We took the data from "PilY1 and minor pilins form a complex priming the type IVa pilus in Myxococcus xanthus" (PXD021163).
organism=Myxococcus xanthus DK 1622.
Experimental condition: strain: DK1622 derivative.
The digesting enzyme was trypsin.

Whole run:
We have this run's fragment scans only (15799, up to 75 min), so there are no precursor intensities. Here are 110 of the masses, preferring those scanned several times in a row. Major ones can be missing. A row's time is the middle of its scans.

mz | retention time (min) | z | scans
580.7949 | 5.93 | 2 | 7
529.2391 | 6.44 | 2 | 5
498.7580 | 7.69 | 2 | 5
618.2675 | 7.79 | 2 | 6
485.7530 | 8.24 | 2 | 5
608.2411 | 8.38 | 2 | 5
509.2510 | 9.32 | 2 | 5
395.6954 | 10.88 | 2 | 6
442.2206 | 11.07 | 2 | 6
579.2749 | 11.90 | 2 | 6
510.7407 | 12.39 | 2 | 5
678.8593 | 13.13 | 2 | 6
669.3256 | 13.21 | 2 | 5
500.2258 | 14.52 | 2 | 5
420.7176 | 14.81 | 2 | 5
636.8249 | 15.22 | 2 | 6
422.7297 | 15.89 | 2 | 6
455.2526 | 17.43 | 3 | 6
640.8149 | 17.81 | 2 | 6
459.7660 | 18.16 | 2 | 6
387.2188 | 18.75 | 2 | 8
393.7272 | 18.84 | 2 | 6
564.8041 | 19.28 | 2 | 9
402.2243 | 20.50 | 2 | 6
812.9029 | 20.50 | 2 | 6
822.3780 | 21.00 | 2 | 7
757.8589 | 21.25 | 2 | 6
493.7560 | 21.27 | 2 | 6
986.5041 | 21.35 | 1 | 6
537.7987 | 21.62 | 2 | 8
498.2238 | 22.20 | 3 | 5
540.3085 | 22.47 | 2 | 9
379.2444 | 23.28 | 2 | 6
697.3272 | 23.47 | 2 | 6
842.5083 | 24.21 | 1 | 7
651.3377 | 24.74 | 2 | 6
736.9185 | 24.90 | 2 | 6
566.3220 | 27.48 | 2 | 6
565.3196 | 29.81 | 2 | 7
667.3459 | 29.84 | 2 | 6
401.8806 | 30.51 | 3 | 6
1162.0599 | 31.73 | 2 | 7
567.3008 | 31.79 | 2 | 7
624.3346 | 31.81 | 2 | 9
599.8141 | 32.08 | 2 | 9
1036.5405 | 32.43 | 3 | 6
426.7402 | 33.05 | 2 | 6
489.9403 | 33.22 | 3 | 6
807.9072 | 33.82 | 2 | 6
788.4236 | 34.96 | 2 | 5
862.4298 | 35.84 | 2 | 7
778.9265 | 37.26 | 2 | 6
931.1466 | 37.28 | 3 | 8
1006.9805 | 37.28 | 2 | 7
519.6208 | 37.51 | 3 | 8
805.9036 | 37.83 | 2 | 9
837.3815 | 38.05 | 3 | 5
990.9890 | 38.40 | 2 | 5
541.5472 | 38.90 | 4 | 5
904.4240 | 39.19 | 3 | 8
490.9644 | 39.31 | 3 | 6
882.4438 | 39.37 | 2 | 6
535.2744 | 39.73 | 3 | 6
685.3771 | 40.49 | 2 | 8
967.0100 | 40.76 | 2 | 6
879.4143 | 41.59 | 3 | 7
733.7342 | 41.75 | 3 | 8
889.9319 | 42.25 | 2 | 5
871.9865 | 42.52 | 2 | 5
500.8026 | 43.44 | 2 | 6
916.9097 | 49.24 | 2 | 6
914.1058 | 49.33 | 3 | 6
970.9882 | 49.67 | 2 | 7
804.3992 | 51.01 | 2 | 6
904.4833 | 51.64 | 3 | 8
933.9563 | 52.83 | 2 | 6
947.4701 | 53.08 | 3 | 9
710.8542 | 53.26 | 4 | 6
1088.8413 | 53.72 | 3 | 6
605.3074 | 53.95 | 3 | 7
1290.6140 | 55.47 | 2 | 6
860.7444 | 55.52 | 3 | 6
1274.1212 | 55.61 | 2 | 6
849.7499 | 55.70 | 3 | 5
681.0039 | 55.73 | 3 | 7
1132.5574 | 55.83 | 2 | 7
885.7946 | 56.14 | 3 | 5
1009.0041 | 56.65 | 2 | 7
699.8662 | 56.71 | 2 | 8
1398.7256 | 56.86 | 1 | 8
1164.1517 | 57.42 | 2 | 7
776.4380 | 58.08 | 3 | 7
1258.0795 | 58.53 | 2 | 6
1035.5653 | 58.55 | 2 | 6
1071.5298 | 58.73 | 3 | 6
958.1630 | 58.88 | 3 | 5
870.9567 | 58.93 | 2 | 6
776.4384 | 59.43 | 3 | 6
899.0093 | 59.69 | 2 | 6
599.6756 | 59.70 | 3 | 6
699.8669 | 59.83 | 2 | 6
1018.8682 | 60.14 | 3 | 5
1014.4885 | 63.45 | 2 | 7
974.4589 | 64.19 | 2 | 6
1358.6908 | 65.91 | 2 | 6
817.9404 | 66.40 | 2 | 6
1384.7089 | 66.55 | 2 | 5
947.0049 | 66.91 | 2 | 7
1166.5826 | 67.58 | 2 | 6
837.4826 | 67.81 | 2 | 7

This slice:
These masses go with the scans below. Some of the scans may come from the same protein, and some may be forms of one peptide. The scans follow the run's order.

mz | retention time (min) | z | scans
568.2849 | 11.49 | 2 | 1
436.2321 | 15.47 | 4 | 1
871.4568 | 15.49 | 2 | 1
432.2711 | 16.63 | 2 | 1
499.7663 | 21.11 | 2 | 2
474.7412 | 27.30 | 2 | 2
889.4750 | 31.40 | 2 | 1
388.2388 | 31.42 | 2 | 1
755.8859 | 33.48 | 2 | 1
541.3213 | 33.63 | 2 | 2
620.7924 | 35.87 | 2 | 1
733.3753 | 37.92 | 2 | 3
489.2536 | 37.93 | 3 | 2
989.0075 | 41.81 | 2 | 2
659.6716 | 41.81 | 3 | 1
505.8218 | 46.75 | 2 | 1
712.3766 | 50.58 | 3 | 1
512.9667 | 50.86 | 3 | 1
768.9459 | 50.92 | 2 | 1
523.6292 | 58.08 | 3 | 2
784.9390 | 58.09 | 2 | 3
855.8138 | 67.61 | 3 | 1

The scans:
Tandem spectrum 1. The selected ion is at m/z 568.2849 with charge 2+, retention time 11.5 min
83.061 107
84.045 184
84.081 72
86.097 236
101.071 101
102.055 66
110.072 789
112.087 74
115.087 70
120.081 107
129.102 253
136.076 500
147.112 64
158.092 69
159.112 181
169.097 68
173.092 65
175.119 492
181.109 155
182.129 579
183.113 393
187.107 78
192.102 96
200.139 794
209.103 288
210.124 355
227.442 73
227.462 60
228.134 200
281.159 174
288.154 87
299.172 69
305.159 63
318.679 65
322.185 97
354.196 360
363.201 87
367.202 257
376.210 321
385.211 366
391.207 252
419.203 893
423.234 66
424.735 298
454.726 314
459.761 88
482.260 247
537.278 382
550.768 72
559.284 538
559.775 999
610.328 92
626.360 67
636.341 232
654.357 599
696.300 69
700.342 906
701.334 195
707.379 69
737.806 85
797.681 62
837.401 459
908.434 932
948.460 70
Candidate sequences:
1. QVAHYNTFR 99%
Protein: Lipoprotein (MXAN_5293, Q1D1M8)
Marked peaks:
84.045 → Imm-Q-NH3
101.071 → a1
110.072 → Imm-H
112.087 → Imm-R-NH3
120.081 → Imm-F
136.076 → Imm-Y
158.092 → y1-NH3
175.119 → y1
181.109 → AH-CO internal
200.139 → a2
209.103 → AH internal
210.124 → b2-H2O
228.134 → b2
281.159 → b3-H2O
299.172 → b3
305.159 → y2-NH3
322.185 → y2
419.203 → y6^2
423.234 → y3
454.726 → y7^2
537.278 → y4
559.284 → precursor-H2O^2
559.775 → precursor-NH3^2
700.342 → y5
837.401 → y6
908.434 → y7

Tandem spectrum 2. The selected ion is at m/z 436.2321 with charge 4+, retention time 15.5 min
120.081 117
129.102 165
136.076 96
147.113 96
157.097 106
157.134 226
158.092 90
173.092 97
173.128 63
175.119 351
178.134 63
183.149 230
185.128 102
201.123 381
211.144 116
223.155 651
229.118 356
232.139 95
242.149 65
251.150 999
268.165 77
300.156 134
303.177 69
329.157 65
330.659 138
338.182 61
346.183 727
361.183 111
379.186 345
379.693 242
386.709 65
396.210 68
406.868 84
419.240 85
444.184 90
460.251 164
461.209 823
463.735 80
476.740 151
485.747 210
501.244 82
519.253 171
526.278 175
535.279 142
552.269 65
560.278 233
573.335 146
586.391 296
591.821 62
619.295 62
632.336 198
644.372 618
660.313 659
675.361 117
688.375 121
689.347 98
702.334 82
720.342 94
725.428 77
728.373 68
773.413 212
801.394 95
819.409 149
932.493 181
Candidate sequences:
1. HLPAGQGAHTVLVDGNR 99%
Protein: Lipoprotein (MXAN_5293, Q1D1M8)
Marked peaks:
158.092 → y1-NH3
175.119 → y1
223.155 → a2
251.150 → b2
329.157 → y3-NH3
338.182 → HTV internal
346.183 → y3
419.240 → b4
444.184 → y4-NH3
461.209 → y4
476.740 → b10-H2O^2
485.747 → b10^2
526.278 → b11-H2O^2
535.279 → b11^2
560.278 → y5
591.821 → b12^2
689.347 → y14-NH3^2

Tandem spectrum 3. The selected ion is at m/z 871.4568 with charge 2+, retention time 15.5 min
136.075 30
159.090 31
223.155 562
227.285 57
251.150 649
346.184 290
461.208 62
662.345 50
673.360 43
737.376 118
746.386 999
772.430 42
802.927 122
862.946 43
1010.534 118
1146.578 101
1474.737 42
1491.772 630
Same neutral mass as scan 2, at another charge and at about the same time. Shared peaks include that scan's b2, y3 and y4.
Candidate sequences:
1. HLPAGQGAHTVLVDGNR 99%
Protein: Lipoprotein (MXAN_5293, Q1D1M8)
Marked peaks:
223.155 → a2
251.150 → b2
346.184 → y3
461.208 → y4
662.345 → y13^2
673.360 → y6
737.376 → y15-H2O^2
746.386 → y15^2
772.430 → y7
802.927 → y16^2
862.946 → precursor-NH3^2
1010.534 → y9
1474.737 → y15-NH3
1491.772 → y15

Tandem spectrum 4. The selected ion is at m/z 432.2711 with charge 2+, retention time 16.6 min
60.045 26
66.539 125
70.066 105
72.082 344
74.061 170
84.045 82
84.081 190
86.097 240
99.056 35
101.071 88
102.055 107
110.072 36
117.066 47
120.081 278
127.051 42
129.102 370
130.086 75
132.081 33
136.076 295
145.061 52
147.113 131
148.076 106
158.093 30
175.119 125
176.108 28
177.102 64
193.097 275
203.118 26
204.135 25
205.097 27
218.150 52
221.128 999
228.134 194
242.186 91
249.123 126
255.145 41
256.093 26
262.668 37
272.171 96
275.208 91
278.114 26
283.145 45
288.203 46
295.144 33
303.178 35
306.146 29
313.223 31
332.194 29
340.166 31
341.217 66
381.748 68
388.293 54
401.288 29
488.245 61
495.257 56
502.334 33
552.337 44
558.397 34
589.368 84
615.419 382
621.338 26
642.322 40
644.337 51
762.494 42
Candidate sequences:
1. TFGAVLKK 99%
Protein: mannose-1-phosphate guanylyltransferase (MXAN_6501, Q1CY99)
Marked peaks:
72.082 → Imm-V
74.061 → a1
84.081 → Imm-K-NH3
86.097 → Imm-L/I
120.081 → Imm-F
129.102 → y1-H2O
130.086 → y1-NH3
147.113 → y1
177.102 → FG-CO internal
205.097 → FG internal
221.128 → a2
228.134 → GAV internal
242.186 → LK internal
249.123 → b2
275.208 → y2
306.146 → b3
341.217 → GAVL internal
381.748 → y7^2
388.293 → y3
558.397 → y5
615.419 → y6
762.494 → y7

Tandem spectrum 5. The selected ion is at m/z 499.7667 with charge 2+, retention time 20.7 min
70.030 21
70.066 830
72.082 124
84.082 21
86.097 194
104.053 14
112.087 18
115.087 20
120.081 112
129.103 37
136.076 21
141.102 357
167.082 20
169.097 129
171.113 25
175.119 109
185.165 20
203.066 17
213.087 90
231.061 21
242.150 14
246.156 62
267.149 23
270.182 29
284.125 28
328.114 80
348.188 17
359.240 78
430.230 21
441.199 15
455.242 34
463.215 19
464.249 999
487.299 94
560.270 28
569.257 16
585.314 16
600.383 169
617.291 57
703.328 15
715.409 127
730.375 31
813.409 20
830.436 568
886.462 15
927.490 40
Candidate sequences:
1. APGVAEDIAR 98%
Protein: Glutathione S-transferase domain protein (MXAN_0874, Q1DDY8)
Marked peaks:
70.066 → Imm-P
72.082 → Imm-V
86.097 → Imm-L/I
112.087 → Imm-R-NH3
141.102 → a2
169.097 → b2
171.113 → VA internal
175.119 → y1
246.156 → y2
359.240 → y3
455.242 → y9-H2O^2
464.249 → y9^2
569.257 → PGVAED internal
813.409 → y8-NH3
830.436 → y8
927.490 → y9

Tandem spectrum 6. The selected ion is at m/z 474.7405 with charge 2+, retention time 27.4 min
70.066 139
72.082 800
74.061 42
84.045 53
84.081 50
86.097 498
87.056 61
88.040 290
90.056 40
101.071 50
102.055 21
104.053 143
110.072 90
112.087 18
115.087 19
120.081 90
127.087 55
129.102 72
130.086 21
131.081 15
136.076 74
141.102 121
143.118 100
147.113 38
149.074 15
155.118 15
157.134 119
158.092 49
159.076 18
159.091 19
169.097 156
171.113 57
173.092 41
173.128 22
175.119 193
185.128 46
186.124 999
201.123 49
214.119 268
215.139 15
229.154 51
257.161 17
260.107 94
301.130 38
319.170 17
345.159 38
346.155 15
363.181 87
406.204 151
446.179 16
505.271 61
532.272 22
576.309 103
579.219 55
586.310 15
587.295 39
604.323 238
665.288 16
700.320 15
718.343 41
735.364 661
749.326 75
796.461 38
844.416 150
Candidate sequences:
1. NVMQIGMR 95%
Protein: Lipoprotein (MXAN_4344, Q1D4A6)
Marked peaks:
72.082 → Imm-V
84.045 → Imm-Q-NH3
86.097 → Imm-L/I
87.056 → a1
101.071 → Imm-Q
104.053 → Imm-M
112.087 → Imm-R-NH3
143.118 → IG-CO internal
158.092 → y1-NH3
171.113 → IG internal
175.119 → y1
186.124 → a2
214.119 → b2
260.107 → MQ internal
345.159 → b3
346.155 → y3-NH3
363.181 → y3
587.295 → y5-NH3
604.323 → y5
718.343 → y6-NH3
735.364 → y6

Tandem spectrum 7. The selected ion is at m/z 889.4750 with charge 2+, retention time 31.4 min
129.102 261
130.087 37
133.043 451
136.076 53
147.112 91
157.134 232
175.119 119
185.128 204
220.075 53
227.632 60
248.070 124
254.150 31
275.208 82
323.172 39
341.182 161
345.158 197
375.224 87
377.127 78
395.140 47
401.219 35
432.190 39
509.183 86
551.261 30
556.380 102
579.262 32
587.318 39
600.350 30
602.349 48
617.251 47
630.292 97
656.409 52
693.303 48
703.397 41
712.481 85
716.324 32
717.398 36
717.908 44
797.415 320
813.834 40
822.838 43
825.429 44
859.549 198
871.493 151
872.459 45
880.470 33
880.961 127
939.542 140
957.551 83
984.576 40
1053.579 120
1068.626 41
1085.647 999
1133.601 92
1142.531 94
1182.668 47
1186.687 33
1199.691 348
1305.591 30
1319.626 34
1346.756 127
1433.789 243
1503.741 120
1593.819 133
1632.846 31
Candidate sequences:
1. ALC[Carbamidomethyl]SFNPEFRPALKK 99%
Protein: Small ribosomal subunit protein uS9 (rpsI, Q1DAU4)
Marked peaks:
129.102 → y1-H2O
130.087 → y1-NH3
133.043 → Imm-C(cam)
147.112 → y1
157.134 → a2
185.128 → b2
220.075 → C[Carbamidomethyl]S-CO internal
248.070 → C[Carbamidomethyl]S internal
275.208 → y2
345.158 → b3
377.127 → C[Carbamidomethyl]SF-H2O internal
395.140 → C[Carbamidomethyl]SF internal
432.190 → b4
509.183 → C[Carbamidomethyl]SFN internal
551.261 → a5
556.380 → y5
579.262 → b5
600.350 → y10^2
693.303 → b6
712.481 → y6
717.398 → y12^2
797.415 → y13^2
859.549 → y7
880.470 → precursor-H2O^2
880.961 → precursor-NH3^2
1068.626 → y9-NH3
1085.647 → y9
1182.668 → y10-NH3
1199.691 → y10
1319.626 → b11
1346.756 → y11
1433.789 → y12
1503.741 → b13
1593.819 → y13

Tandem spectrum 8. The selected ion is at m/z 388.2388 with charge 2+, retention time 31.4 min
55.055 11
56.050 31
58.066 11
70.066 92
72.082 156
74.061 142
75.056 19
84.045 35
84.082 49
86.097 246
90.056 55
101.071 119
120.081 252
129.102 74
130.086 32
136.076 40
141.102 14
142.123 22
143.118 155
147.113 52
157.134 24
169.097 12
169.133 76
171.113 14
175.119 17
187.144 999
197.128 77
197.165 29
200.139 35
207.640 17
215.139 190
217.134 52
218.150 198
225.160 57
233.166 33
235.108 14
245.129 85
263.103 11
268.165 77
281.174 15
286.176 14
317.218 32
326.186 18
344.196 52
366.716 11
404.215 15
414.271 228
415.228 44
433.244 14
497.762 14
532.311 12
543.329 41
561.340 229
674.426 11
Candidate sequences:
1. TLFPVAK 99%
Protein: Small ribosomal subunit protein bS6 (rpsF, Q1D291)
Marked peaks:
70.066 → Imm-P
72.082 → Imm-V
74.061 → a1
84.082 → Imm-K-NH3
86.097 → Imm-L/I
120.081 → Imm-F
129.102 → y1-H2O
130.086 → y1-NH3
143.118 → VA-CO internal
147.113 → y1
171.113 → VA internal
187.144 → a2
197.128 → b2-H2O
200.139 → y2-H2O
207.640 → y4^2
215.139 → b2
217.134 → FP-CO internal
218.150 → y2
245.129 → FP internal
268.165 → PVA internal
281.174 → y5^2
317.218 → y3
344.196 → b3-H2O
414.271 → y4
561.340 → y5
674.426 → y6

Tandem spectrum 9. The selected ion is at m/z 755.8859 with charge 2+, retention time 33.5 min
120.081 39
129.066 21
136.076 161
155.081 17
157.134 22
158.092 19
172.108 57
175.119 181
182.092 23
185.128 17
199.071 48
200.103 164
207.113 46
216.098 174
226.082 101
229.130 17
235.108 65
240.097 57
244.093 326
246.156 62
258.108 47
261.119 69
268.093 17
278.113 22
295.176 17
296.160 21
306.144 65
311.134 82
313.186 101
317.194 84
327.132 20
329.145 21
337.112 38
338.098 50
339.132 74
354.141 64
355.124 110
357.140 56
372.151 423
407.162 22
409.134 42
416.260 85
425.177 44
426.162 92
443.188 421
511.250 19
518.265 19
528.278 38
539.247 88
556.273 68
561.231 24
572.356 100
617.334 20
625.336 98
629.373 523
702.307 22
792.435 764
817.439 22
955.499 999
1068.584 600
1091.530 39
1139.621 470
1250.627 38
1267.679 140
Candidate sequences:
1. NEQALYYGGVVAAR 99%
Protein: Lipoprotein (MXAN_4344, Q1D4A6)
Marked peaks:
136.076 → Imm-Y
157.134 → AL-CO internal
158.092 → y1-NH3
172.108 → QA-CO internal
175.119 → y1
185.128 → AL internal
200.103 → QA internal
216.098 → a2
226.082 → b2-H2O
229.130 → y2-NH3
240.097 → EQ-H2O internal
244.093 → b2
246.156 → y2
258.108 → EQ internal
278.113 → YGG internal
311.134 → EQA-H2O internal
313.186 → QAL internal
317.194 → y3
327.132 → YY internal
329.145 → EQA internal
354.141 → b3-H2O
355.124 → b3-NH3
372.151 → b3
416.260 → y4
425.177 → b4-H2O
426.162 → b4-NH3
443.188 → b4
528.278 → a5
539.247 → b5-NH3
556.273 → b5
572.356 → y6
629.373 → y7
702.307 → b6-NH3
792.435 → y8
955.499 → y9
1068.584 → y10
1139.621 → y11
1267.679 → y12

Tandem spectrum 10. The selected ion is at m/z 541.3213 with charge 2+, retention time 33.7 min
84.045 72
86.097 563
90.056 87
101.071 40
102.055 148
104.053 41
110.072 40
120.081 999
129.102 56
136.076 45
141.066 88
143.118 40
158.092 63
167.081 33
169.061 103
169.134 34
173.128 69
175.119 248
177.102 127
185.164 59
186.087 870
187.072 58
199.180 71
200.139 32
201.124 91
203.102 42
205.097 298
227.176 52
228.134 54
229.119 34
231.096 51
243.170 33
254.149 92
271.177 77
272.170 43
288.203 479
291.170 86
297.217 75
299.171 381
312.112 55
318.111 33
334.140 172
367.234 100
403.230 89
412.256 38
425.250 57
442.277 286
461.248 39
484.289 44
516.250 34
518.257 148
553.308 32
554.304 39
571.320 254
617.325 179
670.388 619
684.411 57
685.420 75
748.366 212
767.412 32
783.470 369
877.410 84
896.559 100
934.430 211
Candidate sequences:
1. ANLLVEPVAR 99%
Protein: mannose-1-phosphate guanylyltransferase (MXAN_6501, Q1CY99)
Marked peaks:
84.045 → Imm-E-H2O
86.097 → Imm-L/I
102.055 → Imm-E
158.092 → a2
169.061 → b2-NH3
175.119 → y1
186.087 → b2
199.180 → LL-CO internal
200.139 → NL-CO internal
201.124 → VE-CO internal
227.176 → LL internal
228.134 → NL internal
229.119 → VE internal
271.177 → a3
299.171 → b3
412.256 → b4
425.250 → y4-NH3
442.277 → y4
553.308 → y5-H2O
571.320 → y5
670.388 → y6
783.470 → y7
896.559 → y8
Probably co-isolated: FGEMVDDLR, charge 2, m/z 541.25; its peaks: b2 205.097, y2 288.203, b3 334.140, y3 403.230, y4 518.257, y5 617.325, y6 748.366, y7 877.410, y8 934.430

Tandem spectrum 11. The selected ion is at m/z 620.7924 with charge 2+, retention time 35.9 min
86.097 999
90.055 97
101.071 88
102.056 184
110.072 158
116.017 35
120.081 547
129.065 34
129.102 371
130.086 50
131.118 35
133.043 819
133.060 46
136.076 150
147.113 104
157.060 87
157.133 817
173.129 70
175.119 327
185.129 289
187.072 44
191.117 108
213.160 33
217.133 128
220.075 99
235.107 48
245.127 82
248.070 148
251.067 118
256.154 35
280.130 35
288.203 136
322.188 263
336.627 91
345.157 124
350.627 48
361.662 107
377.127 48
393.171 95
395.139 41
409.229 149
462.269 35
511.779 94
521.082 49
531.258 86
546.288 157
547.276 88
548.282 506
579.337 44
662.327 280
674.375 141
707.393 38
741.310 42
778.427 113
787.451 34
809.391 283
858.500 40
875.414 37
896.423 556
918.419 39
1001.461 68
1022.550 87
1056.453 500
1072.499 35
Against scan 7, this peptide measures about 537.37 Da lighter. The peaks in common include scan 7's b2 and b3. Moved by the same mass: scan 7's y6 to 175.119 (y1 here), y7 to 322.188 (y2 here), y9 to 548.282 (y4 here), y10 to 662.327 (y5 here), y11 to 809.391 (y6 here).
Candidate sequences:
1. ALC[Carbamidomethyl]SFNPEFR 99%
Protein: Small ribosomal subunit protein uS9 (rpsI, Q1DAU4)
Marked peaks:
86.097 → Imm-L/I
102.056 → Imm-E
120.081 → Imm-F
133.043 → Imm-C(cam)
157.133 → a2
175.119 → y1
185.129 → b2
220.075 → C[Carbamidomethyl]S-CO internal
235.107 → SF internal
248.070 → C[Carbamidomethyl]S internal
322.188 → y2
345.157 → b3
377.127 → C[Carbamidomethyl]SF-H2O internal
395.139 → C[Carbamidomethyl]SF internal
531.258 → y4-NH3
548.282 → y4
662.327 → y5
809.391 → y6
896.423 → y7
1056.453 → y8

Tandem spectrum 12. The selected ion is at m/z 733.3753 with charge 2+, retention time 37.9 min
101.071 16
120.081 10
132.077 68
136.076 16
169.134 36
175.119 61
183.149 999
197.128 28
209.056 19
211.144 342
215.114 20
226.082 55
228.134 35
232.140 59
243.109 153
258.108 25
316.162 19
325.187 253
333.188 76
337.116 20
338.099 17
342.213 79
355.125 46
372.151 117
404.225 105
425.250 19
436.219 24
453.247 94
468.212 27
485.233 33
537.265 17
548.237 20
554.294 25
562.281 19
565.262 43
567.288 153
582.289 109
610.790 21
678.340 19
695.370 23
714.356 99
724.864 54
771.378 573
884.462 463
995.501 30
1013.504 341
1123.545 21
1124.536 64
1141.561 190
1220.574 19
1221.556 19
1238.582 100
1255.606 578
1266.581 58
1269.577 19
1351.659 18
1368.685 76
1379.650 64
Candidate sequences:
1. PINQELGFYATGR 99%
Protein: Small ribosomal subunit protein uS9 (rpsI, Q1DAU4)
Marked peaks:
101.071 → Imm-Q
120.081 → Imm-F
136.076 → Imm-Y
175.119 → y1
183.149 → a2
211.144 → b2
215.114 → y2-NH3
228.134 → IN internal
232.140 → y2
243.109 → NQ internal
258.108 → QE internal
316.162 → y3-NH3
325.187 → b3
333.188 → y3
372.151 → NQE internal
404.225 → y4
425.250 → a4
436.219 → b4-NH3
453.247 → b4
485.233 → INQE internal
554.294 → a5
562.281 → y10-H2O^2
565.262 → b5-NH3
567.288 → y5
582.289 → b5
678.340 → b6-NH3
695.370 → b6
714.356 → y6
724.864 → precursor-NH3^2
771.378 → y7
884.462 → y8
995.501 → y9-H2O
1013.504 → y9
1123.545 → y10-H2O
1124.536 → y10-NH3
1141.561 → y10
1238.582 → y11-NH3
1255.606 → y11
1351.659 → y12-NH3
1368.685 → y12

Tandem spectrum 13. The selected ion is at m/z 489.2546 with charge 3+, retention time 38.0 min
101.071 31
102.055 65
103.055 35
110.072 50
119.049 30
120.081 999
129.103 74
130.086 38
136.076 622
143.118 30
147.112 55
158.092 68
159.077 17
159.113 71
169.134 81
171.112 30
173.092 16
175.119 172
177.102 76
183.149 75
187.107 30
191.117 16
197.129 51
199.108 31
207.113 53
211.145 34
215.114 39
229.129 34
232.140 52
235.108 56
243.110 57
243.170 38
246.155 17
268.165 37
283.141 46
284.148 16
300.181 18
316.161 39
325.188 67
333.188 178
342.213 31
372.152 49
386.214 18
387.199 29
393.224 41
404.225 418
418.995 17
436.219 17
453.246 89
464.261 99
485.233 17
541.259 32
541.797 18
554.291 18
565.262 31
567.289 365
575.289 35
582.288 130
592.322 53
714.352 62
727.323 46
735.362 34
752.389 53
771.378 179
Same neutral mass as scan 12, in a different charge state and at about the same time. Shared peaks include scan 12's b5, y1, y2, y3, y4, y5, y6 and y7.
Candidate sequences:
1. PINQELGFYATGR 99%
Protein: Small ribosomal subunit protein uS9 (rpsI, Q1DAU4)
Marked peaks:
101.071 → Imm-Q
102.055 → Imm-E
120.081 → Imm-F
136.076 → Imm-Y
143.118 → LG-CO internal
158.092 → y1-NH3
159.077 → TG internal
171.112 → LG internal
173.092 → AT internal
175.119 → y1
183.149 → a2
207.113 → YA-CO internal
211.145 → b2
215.114 → y2-NH3
232.140 → y2
235.108 → YA internal
243.110 → NQ internal
284.148 → y5^2
316.161 → y3-NH3
325.188 → b3
333.188 → y3
372.152 → NQE internal
386.214 → y4-H2O
387.199 → y4-NH3
404.225 → y4
436.219 → b4-NH3
453.246 → b4
485.233 → INQE internal
554.291 → a5
565.262 → b5-NH3
567.289 → y5
582.288 → b5
714.352 → y6
735.362 → b7-NH3
752.389 → b7
771.378 → y7

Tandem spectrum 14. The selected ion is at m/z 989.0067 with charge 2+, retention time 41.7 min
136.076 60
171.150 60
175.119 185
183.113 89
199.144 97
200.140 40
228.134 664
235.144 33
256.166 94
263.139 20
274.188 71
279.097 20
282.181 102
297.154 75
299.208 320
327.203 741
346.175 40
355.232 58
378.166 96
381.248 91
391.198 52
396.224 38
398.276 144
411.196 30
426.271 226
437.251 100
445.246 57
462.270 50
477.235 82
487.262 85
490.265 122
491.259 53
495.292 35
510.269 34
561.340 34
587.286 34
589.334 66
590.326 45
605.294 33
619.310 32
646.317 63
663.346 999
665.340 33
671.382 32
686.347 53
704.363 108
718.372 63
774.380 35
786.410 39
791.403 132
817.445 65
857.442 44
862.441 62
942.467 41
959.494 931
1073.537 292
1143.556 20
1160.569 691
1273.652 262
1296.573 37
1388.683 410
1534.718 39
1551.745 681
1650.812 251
Candidate sequences:
1. AGVVVYDISNPAQPEYVR 99%
Protein: Lipoprotein (MXAN_5293, Q1D1M8)
Marked peaks:
136.076 → Imm-Y
171.150 → VV-CO internal
175.119 → y1
199.144 → VV internal
200.140 → a3
228.134 → b3
235.144 → VY-CO internal
256.166 → GVV internal
263.139 → VY internal
274.188 → y2
279.097 → YD internal
297.154 → PAQ internal
299.208 → a4
327.203 → b4
355.232 → GVVV internal
378.166 → VYD internal
398.276 → a5
411.196 → NPAQ internal
426.271 → b5
437.251 → y3
477.235 → VVYD internal
561.340 → a6
589.334 → b6
646.317 → y5-NH3
663.346 → y5
686.347 → b7-H2O
704.363 → b7
774.380 → y6-NH3
791.403 → y6
817.445 → b8
862.441 → y7
942.467 → y8-NH3
959.494 → y8
1073.537 → y9
1160.569 → y10
1273.652 → y11
1388.683 → y12
1534.718 → y13-NH3
1551.745 → y13
1650.812 → y14

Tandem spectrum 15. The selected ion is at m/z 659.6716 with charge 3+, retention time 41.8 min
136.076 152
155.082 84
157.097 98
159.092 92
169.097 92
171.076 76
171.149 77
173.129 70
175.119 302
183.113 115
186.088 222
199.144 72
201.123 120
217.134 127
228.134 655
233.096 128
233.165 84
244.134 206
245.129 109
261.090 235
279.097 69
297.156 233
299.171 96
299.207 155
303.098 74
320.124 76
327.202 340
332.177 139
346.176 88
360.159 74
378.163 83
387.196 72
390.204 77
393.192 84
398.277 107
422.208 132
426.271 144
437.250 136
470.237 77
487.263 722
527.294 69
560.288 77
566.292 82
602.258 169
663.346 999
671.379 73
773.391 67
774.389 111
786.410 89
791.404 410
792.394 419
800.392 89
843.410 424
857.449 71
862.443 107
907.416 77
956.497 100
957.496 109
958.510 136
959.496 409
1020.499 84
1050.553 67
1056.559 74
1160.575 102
The same neutral mass as scan 14, at another charge and at about the same time. Shared peaks include scan 14's b5, y1, y3, y5, y6, y7, y8 and y10.
Candidate sequences:
1. AGVVVYDISNPAQPEYVR 99%
Protein: Lipoprotein (MXAN_5293, Q1D1M8)
Marked peaks:
136.076 → Imm-Y
157.097 → GV internal
169.097 → PA internal
171.149 → VV-CO internal
173.129 → IS-CO internal
175.119 → y1
183.113 → IS-H2O internal
199.144 → VV internal
201.123 → IS internal
228.134 → b3
279.097 → YD internal
297.156 → PAQ internal
299.207 → a4
327.202 → b4
332.177 → y5^2
378.163 → VYD internal
398.277 → a5
426.271 → b5
437.250 → y3
566.292 → y4
663.346 → y5
773.391 → y6-H2O
791.404 → y6
862.443 → y7
959.496 → y8
1160.575 → y10
Probably co-isolated: VDDEGNTIKDETDFTVADAIPGSAR, charge 4, m/z 659.81; its peaks: y5 487.263, y7 671.379, y8 786.410, y9 857.449

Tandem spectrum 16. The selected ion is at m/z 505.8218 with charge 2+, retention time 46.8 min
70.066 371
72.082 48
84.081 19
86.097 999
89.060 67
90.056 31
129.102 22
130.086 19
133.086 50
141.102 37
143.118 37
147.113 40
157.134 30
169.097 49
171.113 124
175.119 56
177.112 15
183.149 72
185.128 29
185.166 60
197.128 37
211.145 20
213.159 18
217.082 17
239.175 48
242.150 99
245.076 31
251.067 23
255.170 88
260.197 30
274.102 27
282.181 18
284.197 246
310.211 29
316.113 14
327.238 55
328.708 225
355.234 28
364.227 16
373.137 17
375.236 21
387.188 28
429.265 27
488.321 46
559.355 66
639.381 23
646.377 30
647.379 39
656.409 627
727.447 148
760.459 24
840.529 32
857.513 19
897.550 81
Candidate sequences:
1. LGLAPALSLR 99%
Protein: Lipoprotein (MXAN_4344, Q1D4A6)
Marked peaks:
70.066 → Imm-P
86.097 → Imm-L/I
141.102 → AP-CO internal
143.118 → a2
157.134 → LA-CO internal
169.097 → AP internal
171.113 → b2
175.119 → y1
185.128 → LA internal
242.150 → GLA internal
282.181 → LAP internal
284.197 → b3
327.238 → a4
328.708 → y6^2
355.234 → b4
364.227 → y7^2
375.236 → y3
488.321 → y4
559.355 → y5
639.381 → y6-NH3
656.409 → y6
727.447 → y7
840.529 → y8
897.550 → y9

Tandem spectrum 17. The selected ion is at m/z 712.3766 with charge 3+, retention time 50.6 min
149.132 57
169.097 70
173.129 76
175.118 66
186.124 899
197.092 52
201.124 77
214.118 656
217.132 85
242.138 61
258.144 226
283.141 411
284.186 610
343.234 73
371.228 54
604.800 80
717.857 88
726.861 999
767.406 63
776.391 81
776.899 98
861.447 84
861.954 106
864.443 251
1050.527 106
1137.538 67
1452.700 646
Candidate sequences:
1. NVSIGLVPFASWHTVASHGR 90%
Protein: Lipoprotein (MXAN_4344, Q1D4A6)
Marked peaks:
173.129 → SI-CO internal
175.118 → y1
186.124 → a2
197.092 → b2-NH3
201.124 → SI internal
214.118 → b2
258.144 → SIG internal
283.141 → b3-H2O
371.228 → SIGL internal
604.800 → y11^2
717.857 → y13-H2O^2
726.861 → y13^2
776.391 → y14^2
776.899 → y14^2 M+1
861.447 → y16^2
861.954 → y16^2 M+1
864.443 → y8
1050.527 → y9
1452.700 → y13

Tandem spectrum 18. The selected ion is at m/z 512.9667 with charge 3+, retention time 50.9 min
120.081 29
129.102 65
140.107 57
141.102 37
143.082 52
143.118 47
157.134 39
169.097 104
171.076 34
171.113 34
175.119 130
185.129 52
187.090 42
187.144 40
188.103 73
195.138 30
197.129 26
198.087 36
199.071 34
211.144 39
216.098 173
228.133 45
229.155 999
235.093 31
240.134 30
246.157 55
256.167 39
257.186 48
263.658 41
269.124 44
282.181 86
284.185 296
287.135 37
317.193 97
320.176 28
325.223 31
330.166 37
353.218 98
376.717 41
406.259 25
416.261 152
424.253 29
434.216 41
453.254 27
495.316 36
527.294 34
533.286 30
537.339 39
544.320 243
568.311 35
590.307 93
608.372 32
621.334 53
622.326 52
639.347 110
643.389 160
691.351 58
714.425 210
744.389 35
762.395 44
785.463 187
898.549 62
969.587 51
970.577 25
Candidate sequences:
1. NTAPAIALAAVQVAAR 99%
Protein: mannose-1-phosphate guanylyltransferase (MXAN_6501, Q1CY99)
Marked peaks:
175.119 → y1
188.103 → a2
198.087 → b2-H2O
199.071 → b2-NH3
216.098 → b2
240.134 → APA internal
246.157 → y2
256.167 → AIA internal
269.124 → b3-H2O
282.181 → PAI internal
287.135 → b3
317.193 → y3
353.218 → APAI internal
416.261 → y4
527.294 → y5-NH3
537.339 → PAIALA internal
544.320 → y5
568.311 → b6
621.334 → b7-H2O
622.326 → b7-NH3
639.347 → b7
643.389 → y6
714.425 → y7
785.463 → y8
898.549 → y9
969.587 → y10

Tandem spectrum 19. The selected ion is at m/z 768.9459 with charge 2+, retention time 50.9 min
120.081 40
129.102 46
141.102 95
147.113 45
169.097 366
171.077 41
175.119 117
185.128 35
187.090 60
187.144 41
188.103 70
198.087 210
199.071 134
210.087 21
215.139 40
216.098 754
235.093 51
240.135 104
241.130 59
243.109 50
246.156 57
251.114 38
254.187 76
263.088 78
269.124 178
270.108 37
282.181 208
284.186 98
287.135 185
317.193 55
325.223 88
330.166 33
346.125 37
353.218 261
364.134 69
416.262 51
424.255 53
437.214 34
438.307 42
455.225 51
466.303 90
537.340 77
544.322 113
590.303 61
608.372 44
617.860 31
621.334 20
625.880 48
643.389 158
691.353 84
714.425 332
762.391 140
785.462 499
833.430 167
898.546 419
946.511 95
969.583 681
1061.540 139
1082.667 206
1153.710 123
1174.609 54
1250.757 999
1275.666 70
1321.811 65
Same neutral mass as scan 18, at another charge and at about the same time. Recurring here: that scan's y3, y4, y5, y6, y7, y8, y9 and y10.
Candidate sequences:
1. NTAPAIALAAVQVAAR 99%
Protein: mannose-1-phosphate guanylyltransferase (MXAN_6501, Q1CY99)
Marked peaks:
141.102 → AP-CO internal
169.097 → AP internal
175.119 → y1
185.128 → AI internal
188.103 → a2
198.087 → b2-H2O
199.071 → b2-NH3
216.098 → b2
240.135 → APA internal
246.156 → y2
269.124 → b3-H2O
270.108 → b3-NH3
282.181 → PAI internal
287.135 → b3
317.193 → y3
353.218 → APAI internal
416.262 → y4
437.214 → b5-H2O
455.225 → b5
466.303 → PAIAL internal
537.340 → PAIALA internal
544.322 → y5
621.334 → b7-H2O
625.880 → y13^2
643.389 → y6
714.425 → y7
785.462 → y8
898.546 → y9
969.583 → y10
1082.667 → y11
1153.710 → y12
1250.757 → y13
Probably co-isolated: MMTLDLAATGVC[Carbamidomethyl]VR, charge 2, m/z 769.38; its peaks: b2 263.088, b3 364.134, y6 691.353, y7 762.391, y8 833.430, y9 946.511, y10 1061.540, y12 1275.666

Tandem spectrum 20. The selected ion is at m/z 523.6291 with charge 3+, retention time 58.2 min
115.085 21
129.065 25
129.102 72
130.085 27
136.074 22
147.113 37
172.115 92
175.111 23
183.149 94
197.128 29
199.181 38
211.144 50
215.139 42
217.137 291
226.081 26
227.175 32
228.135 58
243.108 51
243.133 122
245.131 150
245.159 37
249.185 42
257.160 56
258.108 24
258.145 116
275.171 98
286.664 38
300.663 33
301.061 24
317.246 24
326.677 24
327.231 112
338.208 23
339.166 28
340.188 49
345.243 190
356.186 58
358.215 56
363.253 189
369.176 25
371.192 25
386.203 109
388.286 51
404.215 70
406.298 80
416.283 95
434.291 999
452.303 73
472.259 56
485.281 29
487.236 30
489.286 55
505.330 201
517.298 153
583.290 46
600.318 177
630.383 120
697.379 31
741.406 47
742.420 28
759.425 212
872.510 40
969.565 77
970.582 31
Candidate sequences:
1. MILNQPLEILEQK 99%
Protein: Small ribosomal subunit protein uS9 (rpsI, Q1DAU4)
Marked peaks:
129.102 → y1-H2O
130.085 → y1-NH3
147.113 → y1
217.137 → a2
245.131 → b2
257.160 → y2-H2O
258.145 → y2-NH3
275.171 → y2
340.188 → PLE internal
358.215 → b3
371.192 → LEQ internal
386.203 → y3-H2O
404.215 → y3
472.259 → b4
485.281 → y8^2
517.298 → y4
583.290 → b5-NH3
600.318 → b5
630.383 → y5
759.425 → y6
872.510 → y7
969.565 → y8

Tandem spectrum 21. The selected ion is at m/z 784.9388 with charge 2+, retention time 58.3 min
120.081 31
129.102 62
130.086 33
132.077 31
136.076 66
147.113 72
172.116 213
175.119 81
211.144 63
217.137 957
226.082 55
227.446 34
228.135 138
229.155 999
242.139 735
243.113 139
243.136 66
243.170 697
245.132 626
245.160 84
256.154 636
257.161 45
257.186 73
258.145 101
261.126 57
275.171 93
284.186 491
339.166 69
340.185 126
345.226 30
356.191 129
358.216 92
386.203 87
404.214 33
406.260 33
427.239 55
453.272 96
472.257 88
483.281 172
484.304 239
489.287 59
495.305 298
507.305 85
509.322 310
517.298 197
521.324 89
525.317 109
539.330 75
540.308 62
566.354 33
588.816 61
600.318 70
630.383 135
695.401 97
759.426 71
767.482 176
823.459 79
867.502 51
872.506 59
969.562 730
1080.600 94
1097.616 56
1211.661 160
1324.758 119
Same neutral mass as scan 20, at another charge and at about the same time. Shared peaks include scan 20's y1, y2, y3, y4, y5, y6, y7 and y8.
Candidate sequences:
1. MILNQPLEILEQK 99%
Protein: Small ribosomal subunit protein uS9 (rpsI, Q1DAU4)
Marked peaks:
129.102 → y1-H2O
130.086 → y1-NH3
147.113 → y1
217.137 → a2
245.132 → b2
257.161 → y2-H2O
258.145 → y2-NH3
275.171 → y2
340.185 → PLE internal
356.191 → LNQ internal
358.216 → b3
386.203 → y3-H2O
404.214 → y3
453.272 → PLEI internal
472.257 → b4
517.298 → y4
540.308 → y9-H2O^2
566.354 → PLEIL internal
600.318 → b5
630.383 → y5
695.401 → PLEILE internal
759.426 → y6
872.506 → y7
969.562 → y8
1080.600 → y9-NH3
1097.616 → y9
1211.661 → y10
1324.758 → y11

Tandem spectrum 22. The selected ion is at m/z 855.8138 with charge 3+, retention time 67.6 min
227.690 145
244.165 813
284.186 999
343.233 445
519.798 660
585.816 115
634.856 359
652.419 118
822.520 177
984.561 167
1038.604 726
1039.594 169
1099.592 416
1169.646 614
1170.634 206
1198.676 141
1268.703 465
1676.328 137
Candidate sequences:
1. RPLSVVGLTDMVVVDSGDAVLVVPK 90%
Protein: mannose-1-phosphate guanylyltransferase (MXAN_6501, Q1CY99)
Marked peaks:
244.165 → y2
343.233 → y3
519.798 → b10^2
634.856 → b12^2
652.419 → b6
822.520 → b8
984.561 → y10
1038.604 → b10
1099.592 → y11
1169.646 → b11
1198.676 → y12
1268.703 → b12

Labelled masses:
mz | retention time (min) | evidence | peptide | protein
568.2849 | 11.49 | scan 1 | QVAHYNTFR | Lipoprotein (Q1D1M8)
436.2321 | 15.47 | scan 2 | HLPAGQGAHTVLVDGNR | Lipoprotein (Q1D1M8)
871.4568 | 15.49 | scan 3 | HLPAGQGAHTVLVDGNR | Lipoprotein (Q1D1M8)
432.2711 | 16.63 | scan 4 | TFGAVLKK | mannose-1-phosphate guanylyltransferase (Q1CY99)
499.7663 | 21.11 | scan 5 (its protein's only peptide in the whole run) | APGVAEDIAR | Glutathione S-transferase domain protein (Q1DDY8) (rests on one peptide)
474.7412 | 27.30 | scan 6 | NVMQIGMR | Lipoprotein (Q1D4A6)
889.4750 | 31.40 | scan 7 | ALC[Carbamidomethyl]SFNPEFRPALKK | rpsI
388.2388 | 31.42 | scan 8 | TLFPVAK | rpsF
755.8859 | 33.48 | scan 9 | NEQALYYGGVVAAR | Lipoprotein (Q1D4A6)
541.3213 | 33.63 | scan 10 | ANLLVEPVAR | mannose-1-phosphate guanylyltransferase (Q1CY99)
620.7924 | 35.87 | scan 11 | ALC[Carbamidomethyl]SFNPEFR | rpsI
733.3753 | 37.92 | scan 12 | PINQELGFYATGR | rpsI
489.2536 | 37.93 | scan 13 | PINQELGFYATGR | rpsI
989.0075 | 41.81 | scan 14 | AGVVVYDISNPAQPEYVR | Lipoprotein (Q1D1M8)
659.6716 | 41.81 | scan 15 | AGVVVYDISNPAQPEYVR | Lipoprotein (Q1D1M8)
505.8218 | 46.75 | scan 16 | LGLAPALSLR | Lipoprotein (Q1D4A6)
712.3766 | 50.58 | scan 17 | NVSIGLVPFASWHTVASHGR | Lipoprotein (Q1D4A6)
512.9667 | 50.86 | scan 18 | NTAPAIALAAVQVAAR | mannose-1-phosphate guanylyltransferase (Q1CY99)
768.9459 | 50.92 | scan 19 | NTAPAIALAAVQVAAR | mannose-1-phosphate guanylyltransferase (Q1CY99)
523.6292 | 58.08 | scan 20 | MILNQPLEILEQK | rpsI
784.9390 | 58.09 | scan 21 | MILNQPLEILEQK | rpsI
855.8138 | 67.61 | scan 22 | RPLSVVGLTDMVVVDSGDAVLVVPK | mannose-1-phosphate guanylyltransferase (Q1CY99)

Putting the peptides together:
- Scans 1, 2, 3, 14 and 15: 3 peptides of Lipoprotein (MXAN_5293, Q1D1M8). These scans cover residues 315-349 and 513-521 of its 561 residues.
- Scans 4, 10, 18, 19 and 22: 4 peptides of mannose-1-phosphate guanylyltransferase (MXAN_6501, Q1CY99). These scans cover residues 76-101, 229-236 and 308-332 of its 354 residues.
- Scans 6, 9, 16 and 17: 4 peptides of Lipoprotein (MXAN_4344, Q1D4A6). These scans cover residues 48-55, 139-148 and 181-214 of its 251 residues.
- Scans 7, 11, 12, 13, 20 and 21: 4 peptides of Small ribosomal subunit protein uS9 (rpsI, Q1DAU4). These scans cover residues 2-14, 49-61 and 89-103 of its 133 residues.